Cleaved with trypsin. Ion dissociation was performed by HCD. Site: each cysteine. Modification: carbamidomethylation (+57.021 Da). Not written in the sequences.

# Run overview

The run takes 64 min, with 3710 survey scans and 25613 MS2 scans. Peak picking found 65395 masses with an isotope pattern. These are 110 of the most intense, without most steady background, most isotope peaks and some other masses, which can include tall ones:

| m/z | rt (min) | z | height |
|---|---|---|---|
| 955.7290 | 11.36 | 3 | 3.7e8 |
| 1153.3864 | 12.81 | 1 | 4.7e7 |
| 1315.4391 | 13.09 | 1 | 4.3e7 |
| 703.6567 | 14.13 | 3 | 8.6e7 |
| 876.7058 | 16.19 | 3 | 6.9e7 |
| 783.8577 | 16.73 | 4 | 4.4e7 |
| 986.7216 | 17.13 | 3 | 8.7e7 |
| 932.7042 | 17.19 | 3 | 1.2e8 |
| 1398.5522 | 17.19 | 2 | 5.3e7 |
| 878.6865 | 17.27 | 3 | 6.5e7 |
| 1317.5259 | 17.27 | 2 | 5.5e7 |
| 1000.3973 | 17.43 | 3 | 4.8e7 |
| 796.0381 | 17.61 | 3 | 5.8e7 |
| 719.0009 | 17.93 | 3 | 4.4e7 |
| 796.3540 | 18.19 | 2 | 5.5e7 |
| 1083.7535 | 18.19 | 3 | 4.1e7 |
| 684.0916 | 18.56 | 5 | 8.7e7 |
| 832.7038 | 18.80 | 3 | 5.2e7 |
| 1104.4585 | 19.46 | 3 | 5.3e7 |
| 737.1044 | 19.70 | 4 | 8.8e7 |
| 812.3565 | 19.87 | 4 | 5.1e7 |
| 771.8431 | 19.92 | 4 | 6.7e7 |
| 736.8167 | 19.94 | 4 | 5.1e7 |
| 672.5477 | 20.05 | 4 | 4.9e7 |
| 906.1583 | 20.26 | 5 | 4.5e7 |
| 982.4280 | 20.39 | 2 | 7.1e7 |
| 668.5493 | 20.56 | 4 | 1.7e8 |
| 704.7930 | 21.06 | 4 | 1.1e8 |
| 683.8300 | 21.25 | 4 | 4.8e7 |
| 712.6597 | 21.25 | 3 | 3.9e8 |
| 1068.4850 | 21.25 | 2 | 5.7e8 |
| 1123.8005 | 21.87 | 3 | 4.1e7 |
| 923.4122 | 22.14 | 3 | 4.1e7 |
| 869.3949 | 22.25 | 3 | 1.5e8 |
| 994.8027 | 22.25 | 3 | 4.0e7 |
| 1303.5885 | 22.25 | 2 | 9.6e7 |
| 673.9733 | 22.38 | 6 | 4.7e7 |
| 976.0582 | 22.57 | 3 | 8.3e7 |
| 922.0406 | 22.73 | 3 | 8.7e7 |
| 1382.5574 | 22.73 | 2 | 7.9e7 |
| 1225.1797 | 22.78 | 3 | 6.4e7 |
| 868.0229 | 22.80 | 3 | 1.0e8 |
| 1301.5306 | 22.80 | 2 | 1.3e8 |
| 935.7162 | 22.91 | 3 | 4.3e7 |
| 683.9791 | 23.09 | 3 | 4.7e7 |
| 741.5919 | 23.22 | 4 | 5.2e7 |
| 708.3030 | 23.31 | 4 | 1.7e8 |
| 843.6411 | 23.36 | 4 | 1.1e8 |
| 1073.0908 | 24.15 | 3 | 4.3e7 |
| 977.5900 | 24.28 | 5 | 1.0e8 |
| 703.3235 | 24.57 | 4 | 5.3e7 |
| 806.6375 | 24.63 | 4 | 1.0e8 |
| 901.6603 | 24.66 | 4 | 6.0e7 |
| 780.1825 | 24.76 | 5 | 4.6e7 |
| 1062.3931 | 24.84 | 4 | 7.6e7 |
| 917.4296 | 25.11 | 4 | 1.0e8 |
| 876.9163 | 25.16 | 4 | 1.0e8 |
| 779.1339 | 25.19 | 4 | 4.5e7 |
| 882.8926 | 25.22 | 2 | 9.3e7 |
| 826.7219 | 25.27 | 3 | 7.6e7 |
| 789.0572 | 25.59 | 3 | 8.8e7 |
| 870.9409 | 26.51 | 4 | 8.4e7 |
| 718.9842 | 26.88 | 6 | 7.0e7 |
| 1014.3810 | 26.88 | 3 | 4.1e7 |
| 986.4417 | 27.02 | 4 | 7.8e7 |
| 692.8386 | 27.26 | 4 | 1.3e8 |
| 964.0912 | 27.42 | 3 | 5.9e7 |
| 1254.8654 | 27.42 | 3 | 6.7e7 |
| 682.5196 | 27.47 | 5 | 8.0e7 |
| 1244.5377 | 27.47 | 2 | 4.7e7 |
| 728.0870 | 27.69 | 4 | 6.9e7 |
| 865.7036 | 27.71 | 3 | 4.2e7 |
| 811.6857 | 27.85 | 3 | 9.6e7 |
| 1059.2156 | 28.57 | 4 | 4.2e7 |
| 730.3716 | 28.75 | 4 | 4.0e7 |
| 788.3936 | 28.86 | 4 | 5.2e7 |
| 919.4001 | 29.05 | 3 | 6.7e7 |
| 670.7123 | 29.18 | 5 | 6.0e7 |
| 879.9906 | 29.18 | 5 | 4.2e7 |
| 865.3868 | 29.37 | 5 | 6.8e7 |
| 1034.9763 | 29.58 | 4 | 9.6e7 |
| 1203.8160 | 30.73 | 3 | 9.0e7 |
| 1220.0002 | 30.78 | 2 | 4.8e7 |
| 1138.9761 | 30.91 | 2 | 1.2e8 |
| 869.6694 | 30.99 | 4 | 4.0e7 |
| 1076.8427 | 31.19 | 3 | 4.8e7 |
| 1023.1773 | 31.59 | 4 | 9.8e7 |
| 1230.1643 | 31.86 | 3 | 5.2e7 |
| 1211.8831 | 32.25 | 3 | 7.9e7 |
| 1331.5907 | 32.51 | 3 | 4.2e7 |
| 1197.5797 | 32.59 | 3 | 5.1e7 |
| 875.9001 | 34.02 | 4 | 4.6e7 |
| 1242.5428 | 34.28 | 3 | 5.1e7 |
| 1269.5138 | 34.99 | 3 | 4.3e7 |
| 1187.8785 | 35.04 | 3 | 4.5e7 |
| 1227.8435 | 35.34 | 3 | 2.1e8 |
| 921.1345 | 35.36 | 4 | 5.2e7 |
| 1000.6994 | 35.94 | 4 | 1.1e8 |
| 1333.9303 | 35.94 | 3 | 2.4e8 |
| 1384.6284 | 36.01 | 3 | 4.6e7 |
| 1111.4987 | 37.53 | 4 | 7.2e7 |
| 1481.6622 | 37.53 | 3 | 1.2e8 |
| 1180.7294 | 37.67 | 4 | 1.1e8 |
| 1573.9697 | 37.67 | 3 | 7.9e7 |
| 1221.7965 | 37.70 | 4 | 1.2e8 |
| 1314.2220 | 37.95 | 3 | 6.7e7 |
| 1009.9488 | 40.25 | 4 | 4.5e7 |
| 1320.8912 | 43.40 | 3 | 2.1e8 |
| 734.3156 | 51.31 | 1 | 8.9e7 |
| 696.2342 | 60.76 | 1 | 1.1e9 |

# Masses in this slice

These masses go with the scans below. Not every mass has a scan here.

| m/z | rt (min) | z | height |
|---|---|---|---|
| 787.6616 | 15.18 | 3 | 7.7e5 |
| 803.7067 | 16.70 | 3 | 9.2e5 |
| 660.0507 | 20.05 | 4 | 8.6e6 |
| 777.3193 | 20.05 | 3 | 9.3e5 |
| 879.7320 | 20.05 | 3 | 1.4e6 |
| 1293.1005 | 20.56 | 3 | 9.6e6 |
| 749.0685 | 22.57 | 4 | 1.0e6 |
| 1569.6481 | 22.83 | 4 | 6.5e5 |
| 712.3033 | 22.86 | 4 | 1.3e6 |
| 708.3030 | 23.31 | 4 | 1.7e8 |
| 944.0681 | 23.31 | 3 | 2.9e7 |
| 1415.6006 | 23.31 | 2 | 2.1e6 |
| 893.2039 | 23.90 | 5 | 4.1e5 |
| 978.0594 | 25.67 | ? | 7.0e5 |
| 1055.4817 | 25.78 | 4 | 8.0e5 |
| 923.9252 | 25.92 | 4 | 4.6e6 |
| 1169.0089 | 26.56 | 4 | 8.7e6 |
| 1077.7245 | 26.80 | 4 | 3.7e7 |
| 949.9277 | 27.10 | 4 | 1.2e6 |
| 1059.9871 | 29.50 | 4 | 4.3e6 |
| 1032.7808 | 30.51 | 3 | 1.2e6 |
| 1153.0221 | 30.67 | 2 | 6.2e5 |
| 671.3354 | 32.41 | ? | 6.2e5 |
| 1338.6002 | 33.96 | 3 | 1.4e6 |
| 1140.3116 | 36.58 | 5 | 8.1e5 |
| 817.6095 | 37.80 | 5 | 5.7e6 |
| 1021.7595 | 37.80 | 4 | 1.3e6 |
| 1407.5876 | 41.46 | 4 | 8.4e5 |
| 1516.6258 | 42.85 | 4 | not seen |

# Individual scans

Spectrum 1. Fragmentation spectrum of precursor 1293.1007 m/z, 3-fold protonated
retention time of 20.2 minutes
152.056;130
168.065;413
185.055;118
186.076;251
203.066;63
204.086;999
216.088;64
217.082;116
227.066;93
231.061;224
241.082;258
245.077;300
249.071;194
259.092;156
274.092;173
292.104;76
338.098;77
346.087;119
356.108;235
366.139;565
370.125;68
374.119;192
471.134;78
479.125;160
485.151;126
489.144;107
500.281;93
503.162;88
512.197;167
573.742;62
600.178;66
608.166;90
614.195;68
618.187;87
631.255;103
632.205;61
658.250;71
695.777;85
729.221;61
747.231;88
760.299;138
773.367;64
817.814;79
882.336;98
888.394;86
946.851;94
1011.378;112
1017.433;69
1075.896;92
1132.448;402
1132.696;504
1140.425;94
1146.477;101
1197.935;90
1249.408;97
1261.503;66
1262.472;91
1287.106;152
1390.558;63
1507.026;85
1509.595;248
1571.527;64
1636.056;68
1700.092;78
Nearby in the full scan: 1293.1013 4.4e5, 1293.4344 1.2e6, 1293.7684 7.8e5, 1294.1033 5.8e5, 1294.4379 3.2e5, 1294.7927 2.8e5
Assigned peaks: none made
Suggested sequence: none found

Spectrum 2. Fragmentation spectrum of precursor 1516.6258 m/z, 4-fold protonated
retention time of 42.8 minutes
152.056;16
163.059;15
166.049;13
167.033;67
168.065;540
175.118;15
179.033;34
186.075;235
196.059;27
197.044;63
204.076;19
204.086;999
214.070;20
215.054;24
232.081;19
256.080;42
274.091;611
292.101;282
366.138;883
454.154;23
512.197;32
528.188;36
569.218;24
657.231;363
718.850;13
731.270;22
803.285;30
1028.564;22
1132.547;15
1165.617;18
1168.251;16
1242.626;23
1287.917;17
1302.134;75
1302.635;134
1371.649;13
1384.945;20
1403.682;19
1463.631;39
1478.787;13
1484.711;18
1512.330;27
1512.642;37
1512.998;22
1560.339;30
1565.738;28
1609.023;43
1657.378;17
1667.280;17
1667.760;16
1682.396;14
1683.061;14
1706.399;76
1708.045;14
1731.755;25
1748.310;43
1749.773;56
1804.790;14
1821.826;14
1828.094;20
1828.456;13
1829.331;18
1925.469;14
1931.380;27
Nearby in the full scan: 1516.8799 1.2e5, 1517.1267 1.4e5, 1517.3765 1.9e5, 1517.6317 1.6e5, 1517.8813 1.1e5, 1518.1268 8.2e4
Assigned peaks:
175.118: y1
1028.564: y8
1165.617: y9
1478.787: y12
168.065: ox HexNAc-2H2O
186.075: ox HexNAc-H2O
204.086: ox HexNAc
274.091: ox NeuAc-H2O
292.101: ox NeuAc
366.138: ox HexHexNAc
512.197: ox HexHexNAcFuc
528.188: ox Hex2HexNAc
657.231: ox HexHexNAcNeuAc
1302.134: Y1^2
1403.682: Y2^2
1484.711: Y3^2
1565.738: Y4^2
1302.635: Y1^2 iso1
Suggested sequence: FN[+3663.2856]LTETSEAEIHQSFQHLLR
ID confidence: 0.90

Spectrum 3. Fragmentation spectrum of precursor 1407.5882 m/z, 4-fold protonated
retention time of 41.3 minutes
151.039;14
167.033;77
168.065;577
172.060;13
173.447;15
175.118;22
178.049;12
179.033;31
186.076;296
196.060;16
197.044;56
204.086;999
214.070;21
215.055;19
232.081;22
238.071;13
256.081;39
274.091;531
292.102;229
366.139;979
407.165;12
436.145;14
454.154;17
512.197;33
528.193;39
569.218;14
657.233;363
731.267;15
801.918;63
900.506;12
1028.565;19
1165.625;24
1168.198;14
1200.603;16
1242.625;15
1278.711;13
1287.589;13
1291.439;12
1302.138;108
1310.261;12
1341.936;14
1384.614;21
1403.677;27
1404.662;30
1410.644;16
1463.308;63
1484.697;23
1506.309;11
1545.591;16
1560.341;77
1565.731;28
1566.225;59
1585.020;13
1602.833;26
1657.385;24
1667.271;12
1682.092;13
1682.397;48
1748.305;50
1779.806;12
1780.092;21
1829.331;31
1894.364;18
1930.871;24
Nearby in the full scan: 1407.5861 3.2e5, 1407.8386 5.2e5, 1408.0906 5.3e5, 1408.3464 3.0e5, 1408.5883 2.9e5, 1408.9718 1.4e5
Assigned peaks:
175.118: y1
900.506: y7
1028.565: y8
1165.625: y9
1278.711: y10
168.065: ox HexNAc-2H2O
186.076: ox HexNAc-H2O
204.086: ox HexNAc
274.091: ox NeuAc-H2O
292.102: ox NeuAc
366.139: ox HexHexNAc
512.197: ox HexHexNAcFuc
528.193: ox Hex2HexNAc
657.233: ox HexHexNAcNeuAc
1200.603: Y0^2
1302.138: Y1^2
1403.677: Y2^2
1484.697: Y3^2
1565.731: Y4^2
1566.225: Y4^2 iso1
Suggested sequence: FNLTETSEAEIHQSFQHLLR carrying about 3227 Da of N-glycan of unsettled composition
ID confidence: 0.90

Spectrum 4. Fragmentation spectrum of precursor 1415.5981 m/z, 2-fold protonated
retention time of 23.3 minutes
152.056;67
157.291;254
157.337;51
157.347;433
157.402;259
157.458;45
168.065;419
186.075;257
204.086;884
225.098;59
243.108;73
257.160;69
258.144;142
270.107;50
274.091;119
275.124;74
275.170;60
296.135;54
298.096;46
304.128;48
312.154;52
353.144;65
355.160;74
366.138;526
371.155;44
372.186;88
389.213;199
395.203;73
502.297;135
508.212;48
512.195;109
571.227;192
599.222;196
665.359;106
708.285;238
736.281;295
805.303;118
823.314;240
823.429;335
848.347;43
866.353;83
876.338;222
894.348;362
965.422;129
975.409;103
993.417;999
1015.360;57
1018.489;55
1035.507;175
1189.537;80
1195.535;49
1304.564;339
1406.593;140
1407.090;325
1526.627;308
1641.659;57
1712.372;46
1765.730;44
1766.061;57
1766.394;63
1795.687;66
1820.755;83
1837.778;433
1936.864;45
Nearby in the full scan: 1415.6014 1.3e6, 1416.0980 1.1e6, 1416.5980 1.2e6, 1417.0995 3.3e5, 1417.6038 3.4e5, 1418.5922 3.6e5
Assigned peaks:
275.170: y2
389.213: y3
502.297: y4
665.359: y5
823.429: y7
1035.507: y9
1195.535: y10
1526.627: y13
1641.659: y14
1837.778: y16
599.222: b5
736.281: b6
823.314: b7
894.348: b8
993.417: b9
1189.537: b11
1304.564: b12
1795.687: b16
257.160: y2-H2O
258.144: y2-NH3
372.186: y3-NH3
1018.489: y9-NH3
1820.755: y16-NH3
805.303: b7-H2O
876.338: b8-H2O
975.409: b9-H2O
571.227: a5
708.285: a6
866.353: a8
965.422: a9
1406.593: parent-H2O^2
1407.090: parent-NH3^2
225.098: int HS
243.108: int NQ
270.107: int PDG
275.124: int HH
296.135: int HSA
298.096: int CH
312.154: int PVD
371.155: int PDGT
395.203: int HSAV
Suggested sequence: ATECHHSAVPVDGCNCPDGTYLNQK
ID confidence: 0.99

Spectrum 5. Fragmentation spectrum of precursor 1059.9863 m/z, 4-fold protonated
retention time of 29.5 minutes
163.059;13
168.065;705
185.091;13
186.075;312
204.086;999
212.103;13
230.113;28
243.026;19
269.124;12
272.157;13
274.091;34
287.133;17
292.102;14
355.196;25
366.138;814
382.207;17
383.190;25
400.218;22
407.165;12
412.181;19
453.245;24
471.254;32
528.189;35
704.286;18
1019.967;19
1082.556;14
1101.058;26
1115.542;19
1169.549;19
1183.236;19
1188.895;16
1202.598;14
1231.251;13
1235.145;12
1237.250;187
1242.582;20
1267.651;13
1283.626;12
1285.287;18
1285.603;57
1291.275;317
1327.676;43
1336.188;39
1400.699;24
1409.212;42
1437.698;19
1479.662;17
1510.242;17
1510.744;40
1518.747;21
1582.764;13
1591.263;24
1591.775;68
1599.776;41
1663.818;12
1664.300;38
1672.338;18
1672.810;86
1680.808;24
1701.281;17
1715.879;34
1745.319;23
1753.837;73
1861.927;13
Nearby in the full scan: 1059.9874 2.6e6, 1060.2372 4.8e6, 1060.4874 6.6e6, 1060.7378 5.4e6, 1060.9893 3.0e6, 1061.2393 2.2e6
Assigned peaks:
230.113: b2
287.133: b3
400.218: b4
471.254: b5
212.103: b2-H2O
269.124: b3-H2O
382.207: b4-H2O
383.190: b4-NH3
453.245: b5-H2O
168.065: ox HexNAc-2H2O
186.075: ox HexNAc-H2O
204.086: ox HexNAc
366.138: ox HexHexNAc
528.189: ox Hex2HexNAc
1336.188: Y1^2
1409.212: Y1+Fuc^2
1510.744: Y2+Fuc^2
1518.747: Y3^2
1599.776: Y4^2
1680.808: Y5^2
272.157: int TGL
412.181: int PGQE
704.286: int PGQEYE
Suggested sequence: QTGLAPGQEYEISLHIVKNNTR, glycosylated (about 1769 Da of glycan, composition uncertain)
ID confidence: 0.90

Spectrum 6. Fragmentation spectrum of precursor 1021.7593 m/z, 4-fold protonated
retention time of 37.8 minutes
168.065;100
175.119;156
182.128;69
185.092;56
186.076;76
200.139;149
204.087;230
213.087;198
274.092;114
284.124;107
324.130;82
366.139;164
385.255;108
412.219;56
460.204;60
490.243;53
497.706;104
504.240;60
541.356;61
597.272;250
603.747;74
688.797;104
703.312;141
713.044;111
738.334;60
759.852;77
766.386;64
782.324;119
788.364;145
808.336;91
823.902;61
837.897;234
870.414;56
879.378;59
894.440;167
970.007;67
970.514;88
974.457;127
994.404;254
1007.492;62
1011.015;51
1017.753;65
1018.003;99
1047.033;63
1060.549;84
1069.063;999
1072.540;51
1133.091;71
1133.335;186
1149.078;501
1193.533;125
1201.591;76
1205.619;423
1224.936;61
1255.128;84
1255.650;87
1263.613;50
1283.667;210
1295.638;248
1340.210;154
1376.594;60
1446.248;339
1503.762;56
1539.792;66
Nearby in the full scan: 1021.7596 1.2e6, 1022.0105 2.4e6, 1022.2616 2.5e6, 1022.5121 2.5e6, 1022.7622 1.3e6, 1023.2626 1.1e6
Assigned peaks:
175.119: y1
385.255: y3
541.356: y4
970.007: y16^2
1069.063: y18^2
713.044: y18^3
1149.078: y19^2
766.386: y19^3
1205.619: y20^2
1283.667: y22^2
1340.210: y23^2
1446.248: y25^2
1503.762: y26^2
1224.936: y33^3
1295.638: y35^3
200.139: b2
412.219: b4
870.414: b9
504.240: b10^2
1193.533: b12
597.272: b12^2
703.312: b14^2
759.852: b15^2
788.364: b16^2
837.897: b17^2
894.440: b18^2
974.457: b19^2
1060.549: y18-NH3^2
182.128: b2-H2O
185.092: int PD-CO
213.087: int PD
284.124: int APD
324.130: int HAD
970.514: y16^2 iso1
Suggested sequence: KAPDAGGCLHADPDLGVLCPTGCQLQEALLQQERPIR
ID confidence: 0.90

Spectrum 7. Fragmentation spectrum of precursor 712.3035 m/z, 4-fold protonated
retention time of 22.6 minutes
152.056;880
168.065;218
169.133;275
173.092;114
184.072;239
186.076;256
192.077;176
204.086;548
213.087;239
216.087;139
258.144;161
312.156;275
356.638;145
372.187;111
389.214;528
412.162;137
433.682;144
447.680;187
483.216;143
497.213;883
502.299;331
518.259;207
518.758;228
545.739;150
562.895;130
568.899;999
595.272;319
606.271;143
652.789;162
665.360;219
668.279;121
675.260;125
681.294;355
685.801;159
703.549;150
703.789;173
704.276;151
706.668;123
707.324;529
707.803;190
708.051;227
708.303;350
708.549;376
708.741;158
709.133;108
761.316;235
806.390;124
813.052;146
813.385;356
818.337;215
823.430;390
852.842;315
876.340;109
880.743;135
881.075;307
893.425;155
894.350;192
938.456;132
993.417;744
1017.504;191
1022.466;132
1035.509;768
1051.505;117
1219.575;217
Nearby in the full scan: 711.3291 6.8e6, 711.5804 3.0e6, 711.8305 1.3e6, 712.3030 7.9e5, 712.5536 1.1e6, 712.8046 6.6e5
Compared with scan 4, the neutral mass is about 16.00 Da heavier. Shared peaks include that scan's b8, b9, y3, y4, y5 and y7. Shifted by that mass: that scan's y9 to 1051.505.
Assigned peaks:
389.214: y3
502.299: y4
665.360: y5
823.430: y7
938.456: y8
1051.505: y9
606.271: y10^2
173.092: b2
412.162: b7^2
894.350: b8
447.680: b8^2
993.417: b9
497.213: b9^2
545.739: b10^2
595.272: b11^2
652.789: b12^2
681.294: b13^2
761.316: b14^2
818.337: b15^2
675.260: b18^3
258.144: y2-NH3
372.187: y3-NH3
876.340: b8-H2O
707.803: parent-H2O^4
708.051: parent-NH3^4
312.156: int PVD
708.303: parent-NH3^4 iso1
708.549: parent-NH3^4 iso2
Suggested sequence: ATECHHSAVPVDGCNCP[+15.9949]DGTYLNQK
ID confidence: 0.85

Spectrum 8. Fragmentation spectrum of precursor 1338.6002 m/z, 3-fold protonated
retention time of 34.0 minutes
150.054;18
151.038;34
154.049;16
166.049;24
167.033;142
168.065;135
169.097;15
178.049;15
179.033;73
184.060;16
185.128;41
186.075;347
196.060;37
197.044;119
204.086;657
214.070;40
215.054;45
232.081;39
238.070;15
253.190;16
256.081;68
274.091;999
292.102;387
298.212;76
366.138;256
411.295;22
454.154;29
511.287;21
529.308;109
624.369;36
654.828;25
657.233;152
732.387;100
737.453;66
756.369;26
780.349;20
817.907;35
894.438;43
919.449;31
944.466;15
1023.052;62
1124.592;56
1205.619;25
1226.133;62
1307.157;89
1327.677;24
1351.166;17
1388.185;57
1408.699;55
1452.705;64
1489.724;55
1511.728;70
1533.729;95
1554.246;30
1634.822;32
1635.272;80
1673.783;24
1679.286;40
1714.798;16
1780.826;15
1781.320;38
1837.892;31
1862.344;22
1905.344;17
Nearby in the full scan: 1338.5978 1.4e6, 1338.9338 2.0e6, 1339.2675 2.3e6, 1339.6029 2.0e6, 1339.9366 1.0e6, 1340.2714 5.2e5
Assigned peaks: none made
Suggested sequence: unassigned

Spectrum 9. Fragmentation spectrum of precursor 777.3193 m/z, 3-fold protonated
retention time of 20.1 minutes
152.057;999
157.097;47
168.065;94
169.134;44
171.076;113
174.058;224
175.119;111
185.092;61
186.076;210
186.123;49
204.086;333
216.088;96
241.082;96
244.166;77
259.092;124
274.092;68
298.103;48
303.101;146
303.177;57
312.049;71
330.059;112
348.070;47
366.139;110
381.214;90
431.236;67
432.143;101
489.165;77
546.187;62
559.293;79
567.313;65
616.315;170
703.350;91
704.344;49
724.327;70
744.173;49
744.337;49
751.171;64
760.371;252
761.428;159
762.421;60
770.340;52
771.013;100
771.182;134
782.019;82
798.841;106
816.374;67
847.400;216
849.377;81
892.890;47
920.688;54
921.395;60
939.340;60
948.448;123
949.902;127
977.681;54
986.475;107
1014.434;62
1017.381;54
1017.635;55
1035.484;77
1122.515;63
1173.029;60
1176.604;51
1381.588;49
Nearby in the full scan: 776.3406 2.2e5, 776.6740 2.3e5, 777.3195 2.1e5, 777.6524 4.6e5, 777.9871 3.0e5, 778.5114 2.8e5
Assigned peaks:
175.119: y1
303.177: y2
431.236: y3
559.293: y5
616.315: y6
703.350: y7
760.371: y8
847.400: y9
948.448: y10
1035.484: y11
1122.515: y12
1381.588: y15
770.340: y17^2
798.841: y18^2
849.377: y19^2
892.890: y20^2
921.395: y21^2
949.902: y22^2
1014.434: y23^2
174.058: b1
303.101: b2
432.143: b3
489.165: b4
546.187: b5
Suggested sequence: [+42.0106]-MEEGGSTGSAGSDSSTSGSGGAQQR
ID confidence: 0.99

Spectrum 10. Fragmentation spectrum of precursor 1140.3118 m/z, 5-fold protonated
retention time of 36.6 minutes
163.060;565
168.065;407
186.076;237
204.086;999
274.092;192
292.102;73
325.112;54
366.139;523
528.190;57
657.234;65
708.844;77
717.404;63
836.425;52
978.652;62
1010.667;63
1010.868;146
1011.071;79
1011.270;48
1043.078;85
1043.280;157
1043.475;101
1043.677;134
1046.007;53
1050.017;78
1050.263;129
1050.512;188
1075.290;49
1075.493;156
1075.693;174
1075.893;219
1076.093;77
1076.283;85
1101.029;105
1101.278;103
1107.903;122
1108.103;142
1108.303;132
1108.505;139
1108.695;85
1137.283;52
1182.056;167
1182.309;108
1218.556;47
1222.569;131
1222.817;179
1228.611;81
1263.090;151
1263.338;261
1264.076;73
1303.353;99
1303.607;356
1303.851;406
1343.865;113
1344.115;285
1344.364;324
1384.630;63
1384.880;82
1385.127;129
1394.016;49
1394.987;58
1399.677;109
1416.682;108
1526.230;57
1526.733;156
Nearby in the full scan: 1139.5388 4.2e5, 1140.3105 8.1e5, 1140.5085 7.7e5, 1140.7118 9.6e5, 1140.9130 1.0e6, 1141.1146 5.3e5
Assigned peaks: none made
Suggested sequence: no reliable match

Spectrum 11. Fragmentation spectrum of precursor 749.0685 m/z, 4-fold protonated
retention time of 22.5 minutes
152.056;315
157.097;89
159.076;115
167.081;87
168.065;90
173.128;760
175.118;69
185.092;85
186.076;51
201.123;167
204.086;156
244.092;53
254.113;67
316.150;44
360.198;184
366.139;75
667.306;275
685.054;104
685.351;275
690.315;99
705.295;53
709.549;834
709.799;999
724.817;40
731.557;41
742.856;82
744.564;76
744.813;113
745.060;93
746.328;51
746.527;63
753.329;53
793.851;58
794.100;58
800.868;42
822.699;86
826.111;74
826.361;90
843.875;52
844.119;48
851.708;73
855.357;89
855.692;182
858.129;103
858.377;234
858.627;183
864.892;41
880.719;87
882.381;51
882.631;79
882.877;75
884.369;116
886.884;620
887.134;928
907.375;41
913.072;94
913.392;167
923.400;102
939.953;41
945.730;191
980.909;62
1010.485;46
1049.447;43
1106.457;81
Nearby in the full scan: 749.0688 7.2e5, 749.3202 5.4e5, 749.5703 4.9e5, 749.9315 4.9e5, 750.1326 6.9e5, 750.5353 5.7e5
Assigned peaks:
175.118: y1
360.198: y3
742.856: y13^2
864.892: y15^2
884.369: y23^3
945.730: y25^3
709.549: y25^4
159.076: b2
744.564: parent-H2O^4
744.813: parent-NH3^4
709.799: y25^4 iso1
745.060: parent-NH3^4 iso1
Suggested sequence: ASPSS[+79.9663]PGRQDSDEDDGPQRVEEVDQGR
ID confidence: 0.50
Close rivals: ASPS[+79.9663]SPGRQDSDEDDGPQRVEEVDQGR 0.15; AS[+79.9663]PSSPGRQDSDEDDGPQRVEEVDQGR 0.10; ASPSSPGRQDS[+79.9663]DEDDGPQRVEEVDQGR 0.05

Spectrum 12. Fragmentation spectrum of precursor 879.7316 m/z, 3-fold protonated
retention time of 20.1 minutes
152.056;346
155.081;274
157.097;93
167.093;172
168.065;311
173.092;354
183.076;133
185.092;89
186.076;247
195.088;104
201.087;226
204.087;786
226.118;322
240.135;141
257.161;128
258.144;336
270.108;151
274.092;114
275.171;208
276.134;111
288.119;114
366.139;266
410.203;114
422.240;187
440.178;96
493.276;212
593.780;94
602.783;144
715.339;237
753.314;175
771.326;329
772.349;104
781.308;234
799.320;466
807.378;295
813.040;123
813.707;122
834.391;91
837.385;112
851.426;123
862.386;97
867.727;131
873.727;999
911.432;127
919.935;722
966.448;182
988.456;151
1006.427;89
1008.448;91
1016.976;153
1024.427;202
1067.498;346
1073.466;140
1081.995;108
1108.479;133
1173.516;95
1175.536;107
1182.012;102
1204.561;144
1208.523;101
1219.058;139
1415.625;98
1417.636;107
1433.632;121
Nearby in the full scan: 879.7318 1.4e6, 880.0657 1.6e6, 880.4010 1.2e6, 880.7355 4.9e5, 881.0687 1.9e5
Assigned peaks:
275.171: y2
422.240: y3
493.276: y4
851.426: y7
966.448: y8
1067.498: y9
1204.561: y10
602.783: y10^2
715.339: y12^2
807.378: y14^2
919.935: y17^2
1016.976: y19^2
1175.536: y22^2
1219.058: y23^2
813.040: y23^3
201.087: b2
288.119: b3
799.320: b8
1024.427: b11
1208.523: b13
1433.632: b15
1108.479: b22^2
1182.012: b23^2
257.161: y2-H2O
258.144: y2-NH3
834.391: y7-NH3
593.780: y10-H2O^2
183.076: b2-H2O
270.108: b3-H2O
781.308: b8-H2O
1006.427: b11-H2O
1415.625: b15-H2O
173.092: a2
771.326: a8
873.727: parent-H2O^3
155.081: int PG
157.097: int PS-CO
167.093: int GH-CO
185.092: int PS
195.088: int GH
226.118: int PQ
276.134: int FQ
410.203: int PSPQ
Suggested sequence: EASSTEGHPGAPSPQHTDQTEAFQK
ID confidence: 0.99

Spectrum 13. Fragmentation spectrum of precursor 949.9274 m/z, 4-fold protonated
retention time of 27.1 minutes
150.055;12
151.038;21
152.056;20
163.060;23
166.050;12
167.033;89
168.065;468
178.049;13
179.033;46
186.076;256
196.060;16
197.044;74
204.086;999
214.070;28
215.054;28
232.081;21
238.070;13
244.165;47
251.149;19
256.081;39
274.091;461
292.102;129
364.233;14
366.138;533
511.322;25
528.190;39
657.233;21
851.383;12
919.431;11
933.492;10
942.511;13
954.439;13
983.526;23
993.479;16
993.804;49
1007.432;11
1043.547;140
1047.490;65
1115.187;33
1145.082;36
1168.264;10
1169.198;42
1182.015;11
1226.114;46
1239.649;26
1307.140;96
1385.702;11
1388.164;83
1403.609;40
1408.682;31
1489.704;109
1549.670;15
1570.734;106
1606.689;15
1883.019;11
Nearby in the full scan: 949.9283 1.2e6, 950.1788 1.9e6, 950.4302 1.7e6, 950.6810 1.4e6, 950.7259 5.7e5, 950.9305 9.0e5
Assigned peaks:
244.165: y2
511.322: y5
251.149: b2
364.233: b3
168.065: ox HexNAc-2H2O
186.076: ox HexNAc-H2O
204.086: ox HexNAc
274.091: ox NeuAc-H2O
292.102: ox NeuAc
366.138: ox HexHexNAc
528.190: ox Hex2HexNAc
657.233: ox HexHexNAcNeuAc
1043.547: Y1^2
1145.082: Y2^2
1226.114: Y3^2
1307.140: Y4^2
1388.164: Y5^2
1883.019: Y0
Suggested sequence: LHINHNN[+1913.6770]LTESVGPLPK
ID confidence: 0.90

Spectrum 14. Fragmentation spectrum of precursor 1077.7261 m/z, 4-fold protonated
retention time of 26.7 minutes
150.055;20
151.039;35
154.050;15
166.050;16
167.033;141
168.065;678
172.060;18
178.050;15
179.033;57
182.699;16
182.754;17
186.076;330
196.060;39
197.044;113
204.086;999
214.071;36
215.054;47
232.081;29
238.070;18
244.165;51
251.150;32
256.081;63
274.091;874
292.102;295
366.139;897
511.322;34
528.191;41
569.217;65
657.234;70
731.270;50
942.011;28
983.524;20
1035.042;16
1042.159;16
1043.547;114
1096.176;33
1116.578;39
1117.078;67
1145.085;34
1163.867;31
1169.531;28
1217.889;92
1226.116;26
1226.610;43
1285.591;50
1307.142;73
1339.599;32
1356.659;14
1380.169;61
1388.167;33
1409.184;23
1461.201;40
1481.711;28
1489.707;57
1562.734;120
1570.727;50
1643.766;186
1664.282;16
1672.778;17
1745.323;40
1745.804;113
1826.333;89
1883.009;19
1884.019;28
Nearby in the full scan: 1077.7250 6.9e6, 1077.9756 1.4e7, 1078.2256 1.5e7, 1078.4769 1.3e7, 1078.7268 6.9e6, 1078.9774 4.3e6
Assigned peaks: none made
Suggested sequence: no reliable match

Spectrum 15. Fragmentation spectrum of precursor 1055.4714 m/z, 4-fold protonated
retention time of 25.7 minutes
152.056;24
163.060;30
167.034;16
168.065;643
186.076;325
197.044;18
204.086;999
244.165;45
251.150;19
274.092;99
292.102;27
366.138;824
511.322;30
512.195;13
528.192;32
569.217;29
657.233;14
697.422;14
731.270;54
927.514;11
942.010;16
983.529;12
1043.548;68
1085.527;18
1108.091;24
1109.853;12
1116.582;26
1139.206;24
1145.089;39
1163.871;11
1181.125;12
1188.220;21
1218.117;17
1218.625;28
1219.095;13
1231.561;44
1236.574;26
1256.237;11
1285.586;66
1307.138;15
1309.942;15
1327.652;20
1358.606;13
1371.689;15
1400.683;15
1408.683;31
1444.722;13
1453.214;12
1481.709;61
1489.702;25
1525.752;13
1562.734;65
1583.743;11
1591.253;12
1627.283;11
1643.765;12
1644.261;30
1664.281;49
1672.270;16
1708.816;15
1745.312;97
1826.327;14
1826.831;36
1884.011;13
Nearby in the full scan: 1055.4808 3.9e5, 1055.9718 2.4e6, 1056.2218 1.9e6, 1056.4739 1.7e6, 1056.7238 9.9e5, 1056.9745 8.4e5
Assigned peaks:
244.165: y2
511.322: y5
697.422: y7
927.514: y9
251.150: b2
168.065: ox HexNAc-2H2O
186.076: ox HexNAc-H2O
204.086: ox HexNAc
274.092: ox NeuAc-H2O
292.102: ox NeuAc
366.138: ox HexHexNAc
512.195: ox HexHexNAcFuc
528.192: ox Hex2HexNAc
657.233: ox HexHexNAcNeuAc
942.010: Y0^2
1043.548: Y1^2
1116.582: Y1+Fuc^2
1145.089: Y2^2
1218.117: Y2+Fuc^2
1307.138: Y4^2
1218.625: Y2+Fuc^2 iso1
Suggested sequence: LHINHNNLTESVGPLPK, glycosylated (about 2335 Da of glycan, composition uncertain), taking the precursor as the M+1 isotope peak
ID confidence: 0.90

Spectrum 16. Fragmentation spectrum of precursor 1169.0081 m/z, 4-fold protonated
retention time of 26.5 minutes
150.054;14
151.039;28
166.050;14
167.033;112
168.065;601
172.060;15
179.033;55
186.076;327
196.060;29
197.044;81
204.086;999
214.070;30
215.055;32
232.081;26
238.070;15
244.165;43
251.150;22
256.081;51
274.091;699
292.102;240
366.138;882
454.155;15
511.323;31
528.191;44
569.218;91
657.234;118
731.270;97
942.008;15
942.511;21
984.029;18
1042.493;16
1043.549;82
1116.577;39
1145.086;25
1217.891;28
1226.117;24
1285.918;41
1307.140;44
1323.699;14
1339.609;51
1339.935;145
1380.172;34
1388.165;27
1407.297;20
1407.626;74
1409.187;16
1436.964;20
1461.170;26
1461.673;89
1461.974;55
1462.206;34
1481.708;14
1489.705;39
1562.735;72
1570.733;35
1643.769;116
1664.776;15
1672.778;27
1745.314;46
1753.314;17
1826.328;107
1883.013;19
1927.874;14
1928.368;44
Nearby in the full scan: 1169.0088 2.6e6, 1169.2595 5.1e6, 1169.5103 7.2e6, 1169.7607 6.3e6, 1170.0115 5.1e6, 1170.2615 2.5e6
Assigned peaks: none made
Suggested sequence: no confident match

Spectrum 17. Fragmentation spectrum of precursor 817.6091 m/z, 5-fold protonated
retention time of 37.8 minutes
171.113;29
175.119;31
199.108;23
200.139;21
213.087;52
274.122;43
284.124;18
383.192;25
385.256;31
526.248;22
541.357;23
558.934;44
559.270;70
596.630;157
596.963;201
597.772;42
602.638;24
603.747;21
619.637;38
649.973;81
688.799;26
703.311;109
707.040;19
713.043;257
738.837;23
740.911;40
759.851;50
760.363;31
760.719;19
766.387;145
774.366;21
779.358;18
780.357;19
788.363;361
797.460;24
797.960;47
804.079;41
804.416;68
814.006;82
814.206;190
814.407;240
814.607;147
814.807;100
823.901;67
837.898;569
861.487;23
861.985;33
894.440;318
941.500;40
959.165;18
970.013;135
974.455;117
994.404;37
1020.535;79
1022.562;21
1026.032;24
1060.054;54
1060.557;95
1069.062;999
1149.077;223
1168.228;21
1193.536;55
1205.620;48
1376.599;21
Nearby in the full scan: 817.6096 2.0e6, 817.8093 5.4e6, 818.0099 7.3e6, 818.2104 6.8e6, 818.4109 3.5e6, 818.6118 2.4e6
The same neutral mass as scan 6, at another charge and at about the same time. Shared peaks include scan 6's y3, y4, y16^2, y18^2, y18^3, y19^2, y19^3 and y20^2.
Assigned peaks:
175.119: y1
385.256: y3
541.357: y4
740.911: y12^2
797.460: y13^2
861.487: y14^2
941.500: y15^2
970.013: y16^2
1020.535: y17^2
1069.062: y18^2
713.043: y18^3
1149.077: y19^2
766.387: y19^3
1205.620: y20^2
804.079: y20^3
200.139: b2
1193.536: b12
703.311: b14^2
759.851: b15^2
788.363: b16^2
837.898: b17^2
558.934: b17^3
894.440: b18^2
596.630: b18^3
974.455: b19^2
649.973: b19^3
1060.054: y18-H2O^2
1060.557: y18-NH3^2
779.358: b16-H2O^2
814.006: parent-H2O^5
814.206: parent-NH3^5
171.113: int LG
199.108: int PT
213.087: int PD
274.122: int CL
284.124: int APD
383.192: int PDLG
559.270: b17^3 iso1
596.963: b18^3 iso1
804.416: y20^3 iso1
814.407: parent-NH3^5 iso1
814.607: parent-NH3^5 iso2
814.807: parent-NH3^5 iso3
861.985: y14^2 iso1
Suggested sequence: KAPDAGGCLHADPDLGVLCPTGCQLQEALLQQERPIR
ID confidence: 0.90

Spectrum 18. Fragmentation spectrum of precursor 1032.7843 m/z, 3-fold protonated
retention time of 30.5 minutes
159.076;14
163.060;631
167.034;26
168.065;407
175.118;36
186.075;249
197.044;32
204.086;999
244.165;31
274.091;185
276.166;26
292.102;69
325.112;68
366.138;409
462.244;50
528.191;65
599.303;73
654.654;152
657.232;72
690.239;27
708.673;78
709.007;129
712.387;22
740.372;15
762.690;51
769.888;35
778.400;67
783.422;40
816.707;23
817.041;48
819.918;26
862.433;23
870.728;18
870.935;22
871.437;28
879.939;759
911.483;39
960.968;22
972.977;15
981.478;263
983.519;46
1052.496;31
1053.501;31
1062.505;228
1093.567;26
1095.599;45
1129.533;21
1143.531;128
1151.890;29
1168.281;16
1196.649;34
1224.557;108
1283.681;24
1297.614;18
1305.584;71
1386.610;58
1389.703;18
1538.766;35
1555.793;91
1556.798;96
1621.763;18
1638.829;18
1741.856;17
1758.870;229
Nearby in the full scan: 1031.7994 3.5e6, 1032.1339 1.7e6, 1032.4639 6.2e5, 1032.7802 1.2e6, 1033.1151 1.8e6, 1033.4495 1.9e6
Assigned peaks:
175.118: y1
276.166: y2
462.244: y3
599.303: y4
712.387: y5
783.422: y6
911.483: y7
1095.599: y9
1196.649: y10
1283.681: y11
159.076: b2
168.065: ox HexNAc-2H2O
186.075: ox HexNAc-H2O
204.086: ox HexNAc
366.138: ox HexHexNAc
528.191: ox Hex2HexNAc
654.654: Y2^3
708.673: Y3^3
762.690: Y4^3
778.400: Y0^2
816.707: Y5^3
879.939: Y1^2
981.478: Y2^2
1062.505: Y3^2
1143.531: Y4^2
1224.557: Y5^2
1555.793: Y0
1758.870: Y1
709.007: Y3^3 iso1
817.041: Y5^3 iso1
1556.798: Y0 iso1
Suggested sequence: SANSTLAQALHWTR carrying about 1541 Da of N-glycan of unsettled composition
ID confidence: 0.90

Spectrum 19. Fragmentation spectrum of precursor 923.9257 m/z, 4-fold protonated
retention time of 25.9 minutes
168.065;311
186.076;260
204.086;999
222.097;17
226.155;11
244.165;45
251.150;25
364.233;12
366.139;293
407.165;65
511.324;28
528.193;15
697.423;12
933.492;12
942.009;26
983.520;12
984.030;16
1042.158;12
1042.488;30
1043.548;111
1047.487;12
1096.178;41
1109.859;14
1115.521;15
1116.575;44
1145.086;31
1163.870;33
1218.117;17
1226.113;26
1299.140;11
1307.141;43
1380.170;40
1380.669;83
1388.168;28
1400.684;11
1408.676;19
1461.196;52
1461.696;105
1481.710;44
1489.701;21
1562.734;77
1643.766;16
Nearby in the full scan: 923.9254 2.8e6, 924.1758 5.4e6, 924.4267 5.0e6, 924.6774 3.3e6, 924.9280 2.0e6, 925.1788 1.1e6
Assigned peaks:
244.165: y2
511.324: y5
697.423: y7
251.150: b2
364.233: b3
226.155: y2-H2O
168.065: ox HexNAc-2H2O
186.076: ox HexNAc-H2O
204.086: ox HexNAc
366.139: ox HexHexNAc
528.193: ox Hex2HexNAc
942.009: Y0^2
1043.548: Y1^2
1116.575: Y1+Fuc^2
1145.086: Y2^2
1218.117: Y2+Fuc^2
1226.113: Y3^2
1307.141: Y4^2
1388.168: Y5^2
Suggested sequence: LHINHNN[+1809.6661]LTESVGPLPK
ID confidence: 0.90

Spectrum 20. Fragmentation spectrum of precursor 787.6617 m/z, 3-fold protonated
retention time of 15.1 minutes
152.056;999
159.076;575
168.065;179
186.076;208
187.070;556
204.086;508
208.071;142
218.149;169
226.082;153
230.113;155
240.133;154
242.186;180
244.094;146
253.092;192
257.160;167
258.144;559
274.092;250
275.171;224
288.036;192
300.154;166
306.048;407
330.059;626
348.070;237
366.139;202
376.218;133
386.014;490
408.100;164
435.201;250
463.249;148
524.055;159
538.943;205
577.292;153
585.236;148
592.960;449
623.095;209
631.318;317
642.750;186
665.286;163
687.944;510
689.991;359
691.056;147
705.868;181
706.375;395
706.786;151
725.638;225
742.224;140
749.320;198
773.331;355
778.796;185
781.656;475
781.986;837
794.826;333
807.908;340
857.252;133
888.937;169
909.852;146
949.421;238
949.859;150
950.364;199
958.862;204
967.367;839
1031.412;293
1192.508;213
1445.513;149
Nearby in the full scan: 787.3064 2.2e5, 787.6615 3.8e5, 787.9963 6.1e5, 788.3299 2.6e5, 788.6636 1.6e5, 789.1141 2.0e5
Assigned peaks:
275.171: y2
376.218: y3
463.249: y4
577.292: y5
949.421: y8
1192.508: y10
665.286: y11^2
794.826: y14^2
909.852: y16^2
967.367: y17^2
1031.412: y18^2
687.944: y18^3
725.638: y19^3
749.320: y20^3
187.070: b2
300.154: b3
773.331: b7
585.236: b11^2
642.750: b12^2
706.786: b13^2
949.859: b17^2
257.160: y2-H2O
258.144: y2-NH3
958.862: y17-NH3^2
159.076: a2
781.656: parent-H2O^3
781.986: parent-NH3^3
230.113: int TQ
242.186: int LK
244.094: int DQ
253.092: int DH
950.364: b17^2 iso1
Suggested sequence: DALKDDDSGDHDQNEENSTQK
ID confidence: 0.99

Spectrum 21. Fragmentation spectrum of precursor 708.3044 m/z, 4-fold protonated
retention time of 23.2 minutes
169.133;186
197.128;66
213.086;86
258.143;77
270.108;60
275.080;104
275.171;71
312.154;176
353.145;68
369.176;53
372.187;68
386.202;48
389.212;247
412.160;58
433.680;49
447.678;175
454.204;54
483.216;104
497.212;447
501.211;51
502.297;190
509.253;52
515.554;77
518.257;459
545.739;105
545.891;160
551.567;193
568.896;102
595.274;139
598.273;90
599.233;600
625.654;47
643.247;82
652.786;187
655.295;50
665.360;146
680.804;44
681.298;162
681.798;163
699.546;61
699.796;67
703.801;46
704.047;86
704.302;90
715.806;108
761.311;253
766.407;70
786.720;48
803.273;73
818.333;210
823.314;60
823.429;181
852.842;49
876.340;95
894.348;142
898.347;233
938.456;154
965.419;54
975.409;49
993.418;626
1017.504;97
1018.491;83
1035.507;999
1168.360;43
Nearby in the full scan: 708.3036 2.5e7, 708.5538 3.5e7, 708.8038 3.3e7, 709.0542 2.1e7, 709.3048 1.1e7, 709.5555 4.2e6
The same neutral mass as scan 4, at another charge and at about the same time. Recurring here: that scan's b8, b9, y2, y3, y4, y5, y7 and y9.
Assigned peaks:
275.171: y2
389.212: y3
502.297: y4
665.360: y5
766.407: y6
823.429: y7
938.456: y8
1035.507: y9
518.257: y9^2
598.273: y10^2
655.295: y11^2
823.314: b7
412.160: b7^2
894.348: b8
447.678: b8^2
993.418: b9
497.212: b9^2
545.739: b10^2
595.274: b11^2
652.786: b12^2
681.298: b13^2
761.311: b14^2
818.333: b15^2
545.891: b15^3
898.347: b16^2
258.143: y2-NH3
372.187: y3-NH3
1017.504: y9-H2O
509.253: y9-H2O^2
876.340: b8-H2O
975.409: b9-H2O
965.419: a9
703.801: parent-H2O^4
704.047: parent-NH3^4
169.133: int VP-CO
197.128: int VP
213.086: int PD
270.108: int PDG
275.080: int CN
312.154: int PVD
369.176: int PVDG
643.247: int PVDGCN
681.798: b13^2 iso1
704.302: parent-NH3^4 iso1
Suggested sequence: ATECHHSAVPVDGCNCPDGTYLNQK
ID confidence: 0.99

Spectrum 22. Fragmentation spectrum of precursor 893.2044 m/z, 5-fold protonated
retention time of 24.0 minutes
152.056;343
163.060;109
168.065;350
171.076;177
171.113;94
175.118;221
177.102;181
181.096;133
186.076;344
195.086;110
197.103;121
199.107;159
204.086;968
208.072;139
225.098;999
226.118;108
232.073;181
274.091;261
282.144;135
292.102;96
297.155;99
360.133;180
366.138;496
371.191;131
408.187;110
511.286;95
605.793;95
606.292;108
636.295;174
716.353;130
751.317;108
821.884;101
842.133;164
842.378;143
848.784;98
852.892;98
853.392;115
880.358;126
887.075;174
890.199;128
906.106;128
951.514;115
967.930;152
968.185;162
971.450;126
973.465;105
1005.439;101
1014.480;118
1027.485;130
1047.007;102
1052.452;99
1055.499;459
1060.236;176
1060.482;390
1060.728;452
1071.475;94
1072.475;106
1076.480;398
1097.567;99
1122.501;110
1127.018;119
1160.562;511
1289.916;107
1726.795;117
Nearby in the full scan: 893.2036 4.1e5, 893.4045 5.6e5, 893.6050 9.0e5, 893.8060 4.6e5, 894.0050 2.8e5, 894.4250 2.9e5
Assigned peaks:
175.118: y1
181.096: y3^2
636.295: y6
751.317: y7
880.358: y8
1052.452: y10
1071.475: y28^3
1289.916: y34^3
225.098: b2
197.103: a2
Suggested sequence: SHPTTAPTETNIPQRPTPEGHWETQEEDKDTAEDSSTADR
ID confidence: 0.60

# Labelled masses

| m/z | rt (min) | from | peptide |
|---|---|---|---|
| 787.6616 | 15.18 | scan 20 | DALKDDDSGDHDQNEENSTQK |
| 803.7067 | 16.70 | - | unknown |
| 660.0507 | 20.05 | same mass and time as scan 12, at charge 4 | EASSTEGHPGAPSPQHTDQTEAFQK |
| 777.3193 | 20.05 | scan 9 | [+42.0106]-MEEGGSTGSAGSDSSTSGSGGAQQR |
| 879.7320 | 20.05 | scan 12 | EASSTEGHPGAPSPQHTDQTEAFQK |
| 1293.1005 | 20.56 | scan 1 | unknown |
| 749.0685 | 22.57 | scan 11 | ASPSS[+79.9663]PGRQDSDEDDGPQRVEEVDQGR (site uncertain) |
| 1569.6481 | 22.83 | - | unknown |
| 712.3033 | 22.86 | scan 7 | ATECHHSAVPVDGCNCP[+15.9949]DGTYLNQK |
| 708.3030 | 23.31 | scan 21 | ATECHHSAVPVDGCNCPDGTYLNQK |
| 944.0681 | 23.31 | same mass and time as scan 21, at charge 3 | ATECHHSAVPVDGCNCPDGTYLNQK |
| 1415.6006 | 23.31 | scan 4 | ATECHHSAVPVDGCNCPDGTYLNQK |
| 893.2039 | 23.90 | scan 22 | SHPTTAPTETNIPQRPTPEGHWETQEEDKDTAEDSSTADR (uncertain) |
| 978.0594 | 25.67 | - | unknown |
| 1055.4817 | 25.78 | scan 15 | LHINHNNLTESVGPLPK plus an N-glycan near 2335 Da; its composition is open, taking the precursor as the M+1 isotope peak |
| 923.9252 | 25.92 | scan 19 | LHINHNN[+1809.6661]LTESVGPLPK |
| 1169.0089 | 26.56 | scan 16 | unknown |
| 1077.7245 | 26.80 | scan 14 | unknown |
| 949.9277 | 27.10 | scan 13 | LHINHNN[+1913.6770]LTESVGPLPK |
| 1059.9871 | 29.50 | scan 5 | QTGLAPGQEYEISLHIVKNNTR with an N-glycan of about 1769 Da, composition not settled |
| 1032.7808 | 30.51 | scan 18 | SANSTLAQALHWTR plus an N-glycan near 1541 Da; its composition is open |
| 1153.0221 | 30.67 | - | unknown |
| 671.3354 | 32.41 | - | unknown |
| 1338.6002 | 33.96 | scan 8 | unknown |
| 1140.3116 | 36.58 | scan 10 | unknown |
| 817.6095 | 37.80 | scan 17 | KAPDAGGCLHADPDLGVLCPTGCQLQEALLQQERPIR |
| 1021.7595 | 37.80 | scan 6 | KAPDAGGCLHADPDLGVLCPTGCQLQEALLQQERPIR |
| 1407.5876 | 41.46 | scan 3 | FNLTETSEAEIHQSFQHLLR carrying about 3227 Da of N-glycan of unsettled composition |
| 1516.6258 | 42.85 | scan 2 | FN[+3663.2856]LTETSEAEIHQSFQHLLR |